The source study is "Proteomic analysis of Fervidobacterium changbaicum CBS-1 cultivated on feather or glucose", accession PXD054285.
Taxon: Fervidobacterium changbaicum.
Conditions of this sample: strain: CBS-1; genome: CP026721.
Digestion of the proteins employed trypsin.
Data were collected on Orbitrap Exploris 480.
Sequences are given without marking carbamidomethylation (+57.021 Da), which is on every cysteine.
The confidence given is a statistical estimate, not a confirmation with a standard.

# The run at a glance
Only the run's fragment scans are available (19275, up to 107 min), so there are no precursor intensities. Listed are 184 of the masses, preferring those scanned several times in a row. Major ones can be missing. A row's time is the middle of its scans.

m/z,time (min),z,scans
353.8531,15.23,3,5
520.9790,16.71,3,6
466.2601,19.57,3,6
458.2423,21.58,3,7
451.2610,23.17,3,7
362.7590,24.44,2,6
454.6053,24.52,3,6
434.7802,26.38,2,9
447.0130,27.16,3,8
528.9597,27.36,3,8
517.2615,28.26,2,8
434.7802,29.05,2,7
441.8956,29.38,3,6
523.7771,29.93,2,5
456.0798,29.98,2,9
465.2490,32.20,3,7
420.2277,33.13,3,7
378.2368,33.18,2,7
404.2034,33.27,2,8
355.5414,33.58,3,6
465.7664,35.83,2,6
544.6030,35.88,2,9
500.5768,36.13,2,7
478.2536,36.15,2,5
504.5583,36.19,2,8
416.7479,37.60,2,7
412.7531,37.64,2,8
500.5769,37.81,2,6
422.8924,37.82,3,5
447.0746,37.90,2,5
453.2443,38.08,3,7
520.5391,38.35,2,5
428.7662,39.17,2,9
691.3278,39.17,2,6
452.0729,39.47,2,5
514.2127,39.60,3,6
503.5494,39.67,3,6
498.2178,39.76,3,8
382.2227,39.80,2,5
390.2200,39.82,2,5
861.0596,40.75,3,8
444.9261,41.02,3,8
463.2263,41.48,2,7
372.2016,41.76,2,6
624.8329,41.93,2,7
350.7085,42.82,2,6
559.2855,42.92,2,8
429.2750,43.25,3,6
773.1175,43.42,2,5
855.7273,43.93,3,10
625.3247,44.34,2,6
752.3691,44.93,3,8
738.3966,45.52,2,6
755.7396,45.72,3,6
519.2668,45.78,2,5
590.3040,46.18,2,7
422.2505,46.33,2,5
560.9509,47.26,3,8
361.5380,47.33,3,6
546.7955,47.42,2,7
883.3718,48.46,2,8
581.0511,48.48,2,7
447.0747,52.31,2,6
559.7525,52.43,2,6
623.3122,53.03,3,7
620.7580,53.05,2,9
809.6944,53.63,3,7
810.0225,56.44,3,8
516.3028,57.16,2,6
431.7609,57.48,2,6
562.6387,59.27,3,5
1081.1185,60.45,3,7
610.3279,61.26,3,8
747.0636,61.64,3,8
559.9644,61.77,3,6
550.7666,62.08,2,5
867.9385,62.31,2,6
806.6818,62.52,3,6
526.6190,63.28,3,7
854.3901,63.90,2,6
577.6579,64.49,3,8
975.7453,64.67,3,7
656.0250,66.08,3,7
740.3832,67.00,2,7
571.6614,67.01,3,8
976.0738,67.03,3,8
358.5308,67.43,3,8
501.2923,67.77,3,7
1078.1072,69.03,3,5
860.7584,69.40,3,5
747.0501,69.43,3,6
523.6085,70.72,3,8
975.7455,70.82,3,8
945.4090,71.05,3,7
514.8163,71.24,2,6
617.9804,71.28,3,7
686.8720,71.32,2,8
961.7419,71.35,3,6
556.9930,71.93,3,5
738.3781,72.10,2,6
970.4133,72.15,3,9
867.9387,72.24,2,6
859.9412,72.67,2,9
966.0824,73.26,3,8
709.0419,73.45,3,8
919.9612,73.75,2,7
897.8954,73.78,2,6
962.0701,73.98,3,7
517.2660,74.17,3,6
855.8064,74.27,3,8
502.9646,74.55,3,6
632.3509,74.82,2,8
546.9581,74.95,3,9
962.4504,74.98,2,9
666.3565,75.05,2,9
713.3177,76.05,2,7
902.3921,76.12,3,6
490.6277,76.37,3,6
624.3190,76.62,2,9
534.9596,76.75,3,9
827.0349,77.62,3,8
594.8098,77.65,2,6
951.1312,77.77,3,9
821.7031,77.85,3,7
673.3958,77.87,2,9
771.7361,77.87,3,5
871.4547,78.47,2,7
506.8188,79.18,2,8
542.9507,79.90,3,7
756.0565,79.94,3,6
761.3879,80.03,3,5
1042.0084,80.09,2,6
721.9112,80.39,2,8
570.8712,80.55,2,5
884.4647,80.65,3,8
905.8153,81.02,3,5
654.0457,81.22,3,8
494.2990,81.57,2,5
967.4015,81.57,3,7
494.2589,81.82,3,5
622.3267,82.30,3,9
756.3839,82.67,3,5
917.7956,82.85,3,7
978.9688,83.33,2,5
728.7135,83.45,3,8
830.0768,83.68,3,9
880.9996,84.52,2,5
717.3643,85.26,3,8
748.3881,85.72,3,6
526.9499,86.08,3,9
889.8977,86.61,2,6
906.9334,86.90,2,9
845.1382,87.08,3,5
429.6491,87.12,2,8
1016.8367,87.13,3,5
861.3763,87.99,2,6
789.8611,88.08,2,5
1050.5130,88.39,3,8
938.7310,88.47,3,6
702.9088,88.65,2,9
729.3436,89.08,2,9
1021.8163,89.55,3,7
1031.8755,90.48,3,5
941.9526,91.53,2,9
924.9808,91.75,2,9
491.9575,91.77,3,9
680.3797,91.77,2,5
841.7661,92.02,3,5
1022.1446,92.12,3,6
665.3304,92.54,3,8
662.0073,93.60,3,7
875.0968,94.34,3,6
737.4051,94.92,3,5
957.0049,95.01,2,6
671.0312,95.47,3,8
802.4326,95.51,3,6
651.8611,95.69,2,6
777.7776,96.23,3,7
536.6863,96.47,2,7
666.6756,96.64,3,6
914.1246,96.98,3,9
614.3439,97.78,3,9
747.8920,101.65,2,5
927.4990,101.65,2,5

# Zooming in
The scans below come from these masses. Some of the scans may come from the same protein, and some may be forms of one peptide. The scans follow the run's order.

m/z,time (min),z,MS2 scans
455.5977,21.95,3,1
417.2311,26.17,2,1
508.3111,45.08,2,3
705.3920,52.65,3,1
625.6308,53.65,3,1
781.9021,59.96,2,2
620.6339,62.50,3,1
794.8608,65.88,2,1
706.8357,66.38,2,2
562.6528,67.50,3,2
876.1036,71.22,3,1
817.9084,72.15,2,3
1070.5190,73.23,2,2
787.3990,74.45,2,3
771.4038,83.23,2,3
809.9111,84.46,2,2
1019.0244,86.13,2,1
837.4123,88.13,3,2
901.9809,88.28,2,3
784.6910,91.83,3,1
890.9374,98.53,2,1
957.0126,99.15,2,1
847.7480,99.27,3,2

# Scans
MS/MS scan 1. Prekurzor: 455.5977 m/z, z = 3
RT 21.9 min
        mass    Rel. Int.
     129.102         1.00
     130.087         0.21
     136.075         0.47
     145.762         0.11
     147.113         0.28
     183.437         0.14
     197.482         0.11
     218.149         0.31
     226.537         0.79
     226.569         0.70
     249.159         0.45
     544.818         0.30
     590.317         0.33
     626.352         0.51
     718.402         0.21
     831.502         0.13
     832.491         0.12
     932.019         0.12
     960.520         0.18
Hits:
* LYKEIKDSGIAK [99%]
Ion assignments:
147.113 → y1
218.149 → y2
590.317 → y6
718.402 → y7
831.502 → y8
960.520 → y9
544.818 → y10++
626.352 → y11++
129.102 → y1-H2O
130.087 → y1-NH3
249.159 → a2
136.075 → immonium Y

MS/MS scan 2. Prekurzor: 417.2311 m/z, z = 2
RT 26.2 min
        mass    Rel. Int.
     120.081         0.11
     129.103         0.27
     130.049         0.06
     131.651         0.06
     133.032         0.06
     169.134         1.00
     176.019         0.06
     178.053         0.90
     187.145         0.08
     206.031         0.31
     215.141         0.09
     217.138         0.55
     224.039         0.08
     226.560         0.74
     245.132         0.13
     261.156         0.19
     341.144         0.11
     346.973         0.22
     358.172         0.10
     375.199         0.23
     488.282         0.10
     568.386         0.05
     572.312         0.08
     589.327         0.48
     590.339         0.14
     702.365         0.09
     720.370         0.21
Hits:
* LMTLNNK [99%]
Ion assignments:
261.156 → y2
375.199 → y3
488.282 → y4
589.327 → y5
720.370 → y6
245.132 → b2
129.103 → y1-H2O
358.172 → y3-NH3
702.365 → y6-H2O
217.138 → a2

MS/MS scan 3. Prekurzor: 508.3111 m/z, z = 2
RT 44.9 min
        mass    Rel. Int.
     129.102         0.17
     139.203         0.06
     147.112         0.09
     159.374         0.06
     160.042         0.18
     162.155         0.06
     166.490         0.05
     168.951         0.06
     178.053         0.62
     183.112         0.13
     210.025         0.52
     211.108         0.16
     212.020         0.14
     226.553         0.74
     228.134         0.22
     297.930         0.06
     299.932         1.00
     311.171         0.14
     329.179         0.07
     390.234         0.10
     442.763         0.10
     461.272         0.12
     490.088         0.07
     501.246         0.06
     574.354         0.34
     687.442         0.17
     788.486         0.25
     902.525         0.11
Hits:
* LNTILASGVK [99%]
Ion assignments:
147.112 → y1
390.234 → y4
461.272 → y5
574.354 → y6
687.442 → y7
788.486 → y8
902.525 → y9
228.134 → b2
329.179 → b3
129.102 → y1-H2O
442.763 → y9-H2O++
211.108 → b2-NH3
311.171 → b3-H2O

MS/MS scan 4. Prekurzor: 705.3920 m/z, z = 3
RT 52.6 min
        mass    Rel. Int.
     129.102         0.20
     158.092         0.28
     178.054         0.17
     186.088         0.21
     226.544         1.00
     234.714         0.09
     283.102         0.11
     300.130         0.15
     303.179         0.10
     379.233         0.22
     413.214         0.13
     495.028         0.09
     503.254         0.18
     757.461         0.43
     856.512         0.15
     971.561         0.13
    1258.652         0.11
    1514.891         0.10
Hits:
* NANLVFKDQIDVPASNLKK [90%]
Ion assignments:
757.461 → y7
379.233 → y7++
856.512 → y8
971.561 → y9
186.088 → b2
300.130 → b3
413.214 → b4
1258.652 → b11
129.102 → y1-H2O
283.102 → b3-NH3
158.092 → a2

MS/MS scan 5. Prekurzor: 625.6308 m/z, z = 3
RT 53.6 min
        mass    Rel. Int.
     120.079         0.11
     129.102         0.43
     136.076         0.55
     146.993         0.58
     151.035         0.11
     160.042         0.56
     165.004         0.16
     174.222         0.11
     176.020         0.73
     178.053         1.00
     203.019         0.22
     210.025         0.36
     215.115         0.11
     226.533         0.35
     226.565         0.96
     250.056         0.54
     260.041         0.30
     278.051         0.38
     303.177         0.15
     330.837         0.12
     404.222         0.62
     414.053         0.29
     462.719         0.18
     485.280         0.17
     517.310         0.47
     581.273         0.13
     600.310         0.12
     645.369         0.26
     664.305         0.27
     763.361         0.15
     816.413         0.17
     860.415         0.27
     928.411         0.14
Hits:
* TGKFM(ox)IAADPYDGGLM(ox)R [60%]
Ion assignments:
664.305 → y6
462.719 → y8++
581.273 → b5
485.280 → y5-CH4SO
600.310 → y6-CH4SO
120.079 → immonium F
136.076 → immonium Y

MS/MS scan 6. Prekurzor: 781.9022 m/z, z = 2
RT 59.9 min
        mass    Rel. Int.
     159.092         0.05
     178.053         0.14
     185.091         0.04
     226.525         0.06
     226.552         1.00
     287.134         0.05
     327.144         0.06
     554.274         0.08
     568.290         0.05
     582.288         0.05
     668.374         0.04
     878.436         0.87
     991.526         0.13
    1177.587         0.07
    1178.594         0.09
Hits:
* GAVGTWLPAQGGSAYK [90%]
Ion assignments:
582.288 → y6
878.436 → y9
991.526 → y10
1177.587 → y11
554.274 → b6-H2O
159.092 → immonium W
1178.594 → y11 isotope

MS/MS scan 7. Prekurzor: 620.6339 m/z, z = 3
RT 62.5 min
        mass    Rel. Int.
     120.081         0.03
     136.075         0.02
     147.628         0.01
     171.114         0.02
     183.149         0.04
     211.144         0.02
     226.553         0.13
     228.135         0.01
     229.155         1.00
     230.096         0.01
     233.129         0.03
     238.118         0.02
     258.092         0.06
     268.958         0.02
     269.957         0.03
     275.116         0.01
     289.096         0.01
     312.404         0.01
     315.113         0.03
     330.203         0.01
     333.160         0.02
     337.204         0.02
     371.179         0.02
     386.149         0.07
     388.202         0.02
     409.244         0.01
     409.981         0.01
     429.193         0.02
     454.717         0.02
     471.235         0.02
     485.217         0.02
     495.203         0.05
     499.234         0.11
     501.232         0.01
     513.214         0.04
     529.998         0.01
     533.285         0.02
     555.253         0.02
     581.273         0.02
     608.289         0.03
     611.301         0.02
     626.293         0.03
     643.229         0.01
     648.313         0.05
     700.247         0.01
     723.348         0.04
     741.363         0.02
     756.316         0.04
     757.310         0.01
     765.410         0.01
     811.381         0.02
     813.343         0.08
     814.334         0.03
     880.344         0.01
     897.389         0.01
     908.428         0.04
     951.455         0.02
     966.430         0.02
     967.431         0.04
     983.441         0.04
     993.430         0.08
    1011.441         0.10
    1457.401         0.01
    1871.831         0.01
Hits:
* TGKFM(ox)IAADPYDGGLMR via the M+1 peak [90%]
Ion assignments:
533.285 → y5
648.313 → y6
811.381 → y7
908.428 → y8
454.717 → y8++
581.273 → b5
951.455 → b9
120.081 → immonium F
136.075 → immonium Y

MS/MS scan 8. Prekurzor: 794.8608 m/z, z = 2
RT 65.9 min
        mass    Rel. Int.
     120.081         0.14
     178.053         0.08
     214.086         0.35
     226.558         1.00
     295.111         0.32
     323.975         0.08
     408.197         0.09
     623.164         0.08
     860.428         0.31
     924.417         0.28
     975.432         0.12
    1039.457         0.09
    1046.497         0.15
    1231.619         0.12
Hits:
* FM(ox)IAADPYDGGLM(ox)R [90%]
Ion assignments:
924.417 → y8
1039.457 → y9
295.111 → b2
408.197 → b3
860.428 → y8-CH4SO
120.081 → immonium F

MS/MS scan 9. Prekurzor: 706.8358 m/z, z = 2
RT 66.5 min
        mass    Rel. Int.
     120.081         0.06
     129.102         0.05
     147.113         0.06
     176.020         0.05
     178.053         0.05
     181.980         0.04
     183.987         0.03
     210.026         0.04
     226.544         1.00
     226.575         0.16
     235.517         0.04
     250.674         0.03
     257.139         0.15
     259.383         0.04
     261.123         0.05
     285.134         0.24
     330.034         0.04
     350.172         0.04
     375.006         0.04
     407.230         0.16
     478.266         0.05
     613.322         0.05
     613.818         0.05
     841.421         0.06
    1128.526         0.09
Hits:
* HFTWSEFAPYK [99%]
Ion assignments:
147.113 → y1
407.230 → y3
478.266 → y4
841.421 → y7
1128.526 → y9
285.134 → b2
129.102 → y1-H2O
257.139 → a2
120.081 → immonium F

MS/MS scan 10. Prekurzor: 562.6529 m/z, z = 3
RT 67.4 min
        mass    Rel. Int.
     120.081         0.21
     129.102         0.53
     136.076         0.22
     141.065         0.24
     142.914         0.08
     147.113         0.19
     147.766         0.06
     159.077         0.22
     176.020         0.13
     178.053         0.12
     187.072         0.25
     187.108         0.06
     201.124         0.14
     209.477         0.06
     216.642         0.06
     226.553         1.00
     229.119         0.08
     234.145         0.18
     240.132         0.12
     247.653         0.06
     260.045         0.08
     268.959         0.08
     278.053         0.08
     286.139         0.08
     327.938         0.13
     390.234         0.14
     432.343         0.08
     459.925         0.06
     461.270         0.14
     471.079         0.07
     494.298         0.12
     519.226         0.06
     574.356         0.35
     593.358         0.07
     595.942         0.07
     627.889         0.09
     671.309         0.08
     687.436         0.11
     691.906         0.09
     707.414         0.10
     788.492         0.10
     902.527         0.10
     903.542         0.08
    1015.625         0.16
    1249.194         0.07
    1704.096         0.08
Relative to scan 3, the neutral mass is about 670.33 Da heavier. Shared peaks include that scan's y1, y4, y5, y6, y7, y8 and y9.
Hits:
* ADVEQKLNTILASGVK [99%]
Ion assignments:
147.113 → y1
390.234 → y4
461.270 → y5
574.356 → y6
687.436 → y7
788.492 → y8
902.527 → y9
1015.625 → y10
187.072 → b2
286.139 → b3
129.102 → y1-H2O
187.108 → y4-NH3++
691.906 → y13-H2O++
159.077 → a2

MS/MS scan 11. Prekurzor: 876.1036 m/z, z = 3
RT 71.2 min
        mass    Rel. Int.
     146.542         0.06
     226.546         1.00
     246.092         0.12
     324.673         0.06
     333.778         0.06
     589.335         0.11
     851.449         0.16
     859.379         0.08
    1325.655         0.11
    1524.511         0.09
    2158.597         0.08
Hits:
* MNIKESVNASNLGGSSWYVLQNSK [60%]
Ion assignments:
589.335 → y5
851.449 → y7
1325.655 → y12
246.092 → b2

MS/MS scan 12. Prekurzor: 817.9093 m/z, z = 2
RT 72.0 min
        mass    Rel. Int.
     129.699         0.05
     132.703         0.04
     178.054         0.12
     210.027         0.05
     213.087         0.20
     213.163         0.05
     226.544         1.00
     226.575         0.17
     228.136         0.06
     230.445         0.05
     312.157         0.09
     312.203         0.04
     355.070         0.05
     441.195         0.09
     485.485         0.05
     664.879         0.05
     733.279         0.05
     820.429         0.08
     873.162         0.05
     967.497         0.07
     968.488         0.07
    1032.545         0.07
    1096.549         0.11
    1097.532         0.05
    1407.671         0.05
Hits:
* INPDVEFEIVNM(ox)AK [90%]
Ion assignments:
820.429 → y7
967.497 → y8
1096.549 → y9
228.136 → b2
1032.545 → y9-CH4SO

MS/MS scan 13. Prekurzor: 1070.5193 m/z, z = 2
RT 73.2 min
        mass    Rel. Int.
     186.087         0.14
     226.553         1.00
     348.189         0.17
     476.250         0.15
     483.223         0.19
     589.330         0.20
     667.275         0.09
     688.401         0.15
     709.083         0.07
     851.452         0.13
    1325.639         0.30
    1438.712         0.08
Hits:
* ESVNASNLGGSSWYVLQNSK [90%]
Ion assignments:
348.189 → y3
476.250 → y4
589.330 → y5
688.401 → y6
851.452 → y7
1325.639 → y12
1438.712 → y13
483.223 → b5-H2O
186.087 → NA internal

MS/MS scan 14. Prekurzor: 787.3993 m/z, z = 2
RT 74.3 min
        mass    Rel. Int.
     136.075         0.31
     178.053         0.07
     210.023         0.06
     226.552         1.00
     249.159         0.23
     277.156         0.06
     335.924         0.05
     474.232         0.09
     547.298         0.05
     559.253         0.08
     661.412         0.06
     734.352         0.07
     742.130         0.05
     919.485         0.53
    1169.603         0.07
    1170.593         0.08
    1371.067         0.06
Hits:
* YLQSYPGAFADLTK [90%]
Ion assignments:
547.298 → y5
919.485 → y9
1169.603 → y11
277.156 → b2
474.232 → b4-H2O
734.352 → b6-H2O
249.159 → a2
559.253 → PGAFAD internal
136.075 → immonium Y

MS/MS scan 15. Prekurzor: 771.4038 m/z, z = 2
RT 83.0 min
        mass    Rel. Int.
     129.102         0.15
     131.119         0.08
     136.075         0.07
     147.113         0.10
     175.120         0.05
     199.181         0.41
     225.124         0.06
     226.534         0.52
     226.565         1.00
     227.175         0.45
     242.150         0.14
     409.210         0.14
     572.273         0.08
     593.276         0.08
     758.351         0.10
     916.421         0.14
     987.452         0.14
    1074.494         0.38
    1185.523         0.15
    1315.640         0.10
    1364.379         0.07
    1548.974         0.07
Hits:
* ILLQSAGTWYFDK [99%]
Ion assignments:
147.113 → y1
409.210 → y3
572.273 → y4
758.351 → y5
916.421 → y7
987.452 → y8
1074.494 → y9
1315.640 → y11
227.175 → b2
129.102 → y1-H2O
1185.523 → y10-NH3
593.276 → y10-NH3++
199.181 → a2
242.150 → LQ internal
136.075 → immonium Y

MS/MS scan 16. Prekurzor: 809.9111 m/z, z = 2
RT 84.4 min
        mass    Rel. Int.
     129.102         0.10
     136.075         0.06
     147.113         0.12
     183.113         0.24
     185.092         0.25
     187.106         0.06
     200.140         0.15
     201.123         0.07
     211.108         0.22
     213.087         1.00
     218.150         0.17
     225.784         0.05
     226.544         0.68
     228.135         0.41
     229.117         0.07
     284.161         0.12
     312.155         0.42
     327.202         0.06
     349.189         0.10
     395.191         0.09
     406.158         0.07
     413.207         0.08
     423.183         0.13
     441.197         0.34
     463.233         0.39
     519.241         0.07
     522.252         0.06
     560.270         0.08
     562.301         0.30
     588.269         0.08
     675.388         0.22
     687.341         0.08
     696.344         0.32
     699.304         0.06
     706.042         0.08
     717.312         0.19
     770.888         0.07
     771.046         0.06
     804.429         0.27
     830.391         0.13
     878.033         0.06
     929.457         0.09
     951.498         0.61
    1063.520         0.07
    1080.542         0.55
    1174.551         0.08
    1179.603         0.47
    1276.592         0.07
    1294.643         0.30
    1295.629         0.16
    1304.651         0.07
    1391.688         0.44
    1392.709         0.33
Compared with scan 12, the neutral mass is about 16.00 Da lighter. The peaks in common include that scan's b2. Shifted by that mass: that scan's y7 to 804.429, y8 to 951.498, y9 to 1080.542.
Hits:
* INPDVEFEIVNMAK [99%]
Ion assignments:
147.113 → y1
218.150 → y2
349.189 → y3
463.233 → y4
562.301 → y5
675.388 → y6
804.429 → y7
951.498 → y8
1080.542 → y9
1179.603 → y10
1294.643 → y11
1391.688 → y12
696.344 → y12++
228.135 → b2
129.102 → y1-H2O
201.123 → y2-NH3
1063.520 → y9-NH3
687.341 → y12-H2O++
211.108 → b2-NH3
423.183 → b4-NH3
522.252 → b5-NH3
200.140 → a2
185.092 → PD-CO internal
213.087 → PD internal
229.117 → VE internal
312.155 → PDV internal
327.202 → IVN internal
406.158 → EFE internal
441.197 → PDVE internal
519.241 → EFEI internal
588.269 → PDVEF internal
717.312 → PDVEFE internal

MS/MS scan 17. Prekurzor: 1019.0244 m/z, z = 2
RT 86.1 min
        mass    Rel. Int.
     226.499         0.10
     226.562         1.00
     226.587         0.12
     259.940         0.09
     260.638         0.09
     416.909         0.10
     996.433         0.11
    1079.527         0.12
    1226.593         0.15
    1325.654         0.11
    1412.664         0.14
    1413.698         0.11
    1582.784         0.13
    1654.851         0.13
Hits:
* AAIQAGLSVFGENYAQELR [90%]
Ion assignments:
1079.527 → y9
1226.593 → y10
1325.654 → y11
1412.664 → y12
1582.784 → y14

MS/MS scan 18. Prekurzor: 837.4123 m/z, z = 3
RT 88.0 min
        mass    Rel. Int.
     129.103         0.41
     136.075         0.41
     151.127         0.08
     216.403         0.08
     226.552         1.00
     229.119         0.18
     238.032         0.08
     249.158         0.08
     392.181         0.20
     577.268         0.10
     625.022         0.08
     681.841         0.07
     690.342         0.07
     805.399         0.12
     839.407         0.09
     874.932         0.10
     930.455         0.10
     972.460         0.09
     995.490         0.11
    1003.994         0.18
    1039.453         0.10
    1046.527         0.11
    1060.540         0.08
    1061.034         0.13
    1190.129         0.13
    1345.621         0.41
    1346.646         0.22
Hits:
* IDYIEQAGFKPSDLENITWDR [90%]
Ion assignments:
577.268 → y4
1046.527 → y8
1345.621 → y11
839.407 → y14++
874.932 → y15++
229.119 → b2
392.181 → b3
930.455 → y16-NH3++
136.075 → immonium Y

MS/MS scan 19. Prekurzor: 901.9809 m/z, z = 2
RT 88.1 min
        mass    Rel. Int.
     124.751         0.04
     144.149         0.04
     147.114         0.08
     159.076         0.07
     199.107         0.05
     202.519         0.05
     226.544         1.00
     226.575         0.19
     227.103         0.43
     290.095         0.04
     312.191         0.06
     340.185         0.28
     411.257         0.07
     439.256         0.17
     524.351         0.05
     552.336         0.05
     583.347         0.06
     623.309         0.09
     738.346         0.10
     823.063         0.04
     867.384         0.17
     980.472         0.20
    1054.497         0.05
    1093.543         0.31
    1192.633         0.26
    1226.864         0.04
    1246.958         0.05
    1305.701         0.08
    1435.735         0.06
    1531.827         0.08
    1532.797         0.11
Hits:
* TGLPEIVLIEDYNAQK [99%]
Ion assignments:
147.114 → y1
623.309 → y5
738.346 → y6
867.384 → y7
980.472 → y8
1093.543 → y9
1192.633 → y10
1305.701 → y11
1531.827 → y13
159.076 → b2
340.185 → LPE internal
439.256 → PEIV internal
552.336 → PEIVL internal

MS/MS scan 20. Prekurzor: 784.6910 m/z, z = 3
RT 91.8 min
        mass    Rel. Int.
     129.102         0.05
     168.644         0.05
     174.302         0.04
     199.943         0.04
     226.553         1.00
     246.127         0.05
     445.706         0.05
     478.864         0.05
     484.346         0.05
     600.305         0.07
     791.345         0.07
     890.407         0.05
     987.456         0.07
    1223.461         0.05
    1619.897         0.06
Hits:
* HYDFVEVMACLGGCIGGGGQPK [60%]
Ion assignments:
600.305 → y7
987.456 → y11
791.345 → b6
890.407 → b7
445.706 → b7++
129.102 → y1-H2O

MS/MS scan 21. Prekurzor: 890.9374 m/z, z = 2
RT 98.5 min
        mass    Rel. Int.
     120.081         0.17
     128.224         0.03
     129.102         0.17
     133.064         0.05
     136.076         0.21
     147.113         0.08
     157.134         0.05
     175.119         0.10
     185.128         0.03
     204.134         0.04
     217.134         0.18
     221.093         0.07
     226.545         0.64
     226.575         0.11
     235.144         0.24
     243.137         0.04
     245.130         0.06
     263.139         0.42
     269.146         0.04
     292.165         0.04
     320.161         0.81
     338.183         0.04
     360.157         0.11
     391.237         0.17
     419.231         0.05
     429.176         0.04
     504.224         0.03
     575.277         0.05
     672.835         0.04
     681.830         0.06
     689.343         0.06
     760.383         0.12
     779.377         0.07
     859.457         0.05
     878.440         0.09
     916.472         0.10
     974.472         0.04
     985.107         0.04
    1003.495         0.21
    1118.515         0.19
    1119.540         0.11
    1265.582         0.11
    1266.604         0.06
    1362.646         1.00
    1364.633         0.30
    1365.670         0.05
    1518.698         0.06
Hits:
* VYGVPFDSGVAGFFYR [99%]
Ion assignments:
175.119 → y1
338.183 → y2
689.343 → y5
760.383 → y6
859.457 → y7
916.472 → y8
1003.495 → y9
1118.515 → y10
1265.582 → y11
1362.646 → y12
681.830 → y12++
263.139 → b2
320.161 → b3
419.231 → b4
672.835 → y12-H2O++
245.130 → b2-H2O
235.144 → a2
292.165 → a3
391.237 → a4
221.093 → YG internal
360.157 → PFD internal
120.081 → immonium F
136.076 → immonium Y

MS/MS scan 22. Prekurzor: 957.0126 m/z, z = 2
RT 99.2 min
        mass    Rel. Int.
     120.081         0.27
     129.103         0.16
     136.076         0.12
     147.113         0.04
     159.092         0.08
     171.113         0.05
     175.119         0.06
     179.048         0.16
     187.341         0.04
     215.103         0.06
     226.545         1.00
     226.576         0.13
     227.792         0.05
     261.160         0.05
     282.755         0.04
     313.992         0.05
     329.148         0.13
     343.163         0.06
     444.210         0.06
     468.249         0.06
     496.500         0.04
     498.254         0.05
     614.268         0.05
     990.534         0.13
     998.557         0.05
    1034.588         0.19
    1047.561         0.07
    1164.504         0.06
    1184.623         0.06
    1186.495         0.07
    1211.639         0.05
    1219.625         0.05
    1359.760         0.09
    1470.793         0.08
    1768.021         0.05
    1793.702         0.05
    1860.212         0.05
Hits:
* DVNIFLFGNQALIYTGK [90%]
Ion assignments:
147.113 → y1
468.249 → y4
1211.639 → y11
215.103 → b2
329.148 → b3
1219.625 → b11
129.103 → y1-H2O
990.534 → y9-NH3
1047.561 → y10-NH3
120.081 → immonium F
136.076 → immonium Y

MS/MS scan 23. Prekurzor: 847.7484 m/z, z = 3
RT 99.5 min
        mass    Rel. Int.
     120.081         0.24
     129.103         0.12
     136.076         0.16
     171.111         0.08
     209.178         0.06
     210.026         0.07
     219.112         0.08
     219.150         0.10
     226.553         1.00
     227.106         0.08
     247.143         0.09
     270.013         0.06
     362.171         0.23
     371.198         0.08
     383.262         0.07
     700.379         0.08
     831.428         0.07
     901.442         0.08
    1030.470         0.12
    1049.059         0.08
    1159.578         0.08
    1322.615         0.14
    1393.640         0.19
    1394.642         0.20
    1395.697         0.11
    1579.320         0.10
Hits:
* VFDVAFAADLVAYEEAHEFLER [60%]
Ion assignments:
901.442 → y7
1322.615 → y10
1393.640 → y11
247.143 → b2
362.171 → b3
219.150 → a2
120.081 → immonium F
136.076 → immonium Y
1394.642 → y11 isotope

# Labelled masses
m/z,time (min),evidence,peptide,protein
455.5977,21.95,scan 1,LYKEIKDSGIAK,Sugar ABC transporter substrate-binding protein (A0ABX5QR18)
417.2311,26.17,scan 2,LMTLNNK,Sugar ABC transporter substrate-binding protein (A0ABX5QR18)
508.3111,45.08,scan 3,LNTILASGVK,Sugar ABC transporter substrate-binding protein (A0ABX5QR18)
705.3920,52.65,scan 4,NANLVFKDQIDVPASNLKK,-
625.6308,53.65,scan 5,TGKFM(ox)IAADPYDGGLM(ox)R (uncertain),"Sugar ABC transporter substrate-binding protein (A0ABX5QR18), if the peptide is right"
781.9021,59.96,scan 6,GAVGTWLPAQGGSAYK,Sugar ABC transporter substrate-binding protein (A0ABX5QR18)
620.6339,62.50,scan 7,TGKFM(ox)IAADPYDGGLMR via the M+1 peak,Sugar ABC transporter substrate-binding protein (A0ABX5QR18)
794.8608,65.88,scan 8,FM(ox)IAADPYDGGLM(ox)R,Sugar ABC transporter substrate-binding protein (A0ABX5QR18)
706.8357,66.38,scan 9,HFTWSEFAPYK,Sugar ABC transporter substrate-binding protein (A0ABX5QR18)
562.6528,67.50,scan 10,ADVEQKLNTILASGVK,Sugar ABC transporter substrate-binding protein (A0ABX5QR18)
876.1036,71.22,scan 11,MNIKESVNASNLGGSSWYVLQNSK (uncertain),"Sugar ABC transporter substrate-binding protein (A0ABX5QR18), if the peptide is right"
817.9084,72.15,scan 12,INPDVEFEIVNM(ox)AK,Sugar ABC transporter substrate-binding protein (A0ABX5QR18)
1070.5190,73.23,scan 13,ESVNASNLGGSSWYVLQNSK,Sugar ABC transporter substrate-binding protein (A0ABX5QR18)
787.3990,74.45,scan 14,YLQSYPGAFADLTK,Sugar ABC transporter substrate-binding protein (A0ABX5QR18)
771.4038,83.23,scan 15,ILLQSAGTWYFDK,Sugar ABC transporter substrate-binding protein (A0ABX5QR18)
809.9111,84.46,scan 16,INPDVEFEIVNMAK,Sugar ABC transporter substrate-binding protein (A0ABX5QR18)
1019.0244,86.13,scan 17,AAIQAGLSVFGENYAQELR,-
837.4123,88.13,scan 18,IDYIEQAGFKPSDLENITWDR,Sugar ABC transporter substrate-binding protein (A0ABX5QR18)
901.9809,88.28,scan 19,TGLPEIVLIEDYNAQK,Sugar ABC transporter substrate-binding protein (A0ABX5QR18)
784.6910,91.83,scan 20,HYDFVEVMACLGGCIGGGGQPK (uncertain),-
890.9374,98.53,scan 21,VYGVPFDSGVAGFFYR,Sugar ABC transporter substrate-binding protein (A0ABX5QR18)
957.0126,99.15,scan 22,DVNIFLFGNQALIYTGK,-
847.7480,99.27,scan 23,VFDVAFAADLVAYEEAHEFLER (uncertain),-

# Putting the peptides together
- Scans 1, 2, 3, 6, 7, 8, 9, 10, 12, 13, 14, 15, 16, 18, 19 and 21: 15 peptides of Sugar ABC transporter substrate-binding protein (CBS1_03595, A0ABX5QR18). These scans cover residues 51-121, 124-167, 179-208, 226-237, 289-308 and 336-351 of its 419 residues. Scans 5 and 11 may belong here too.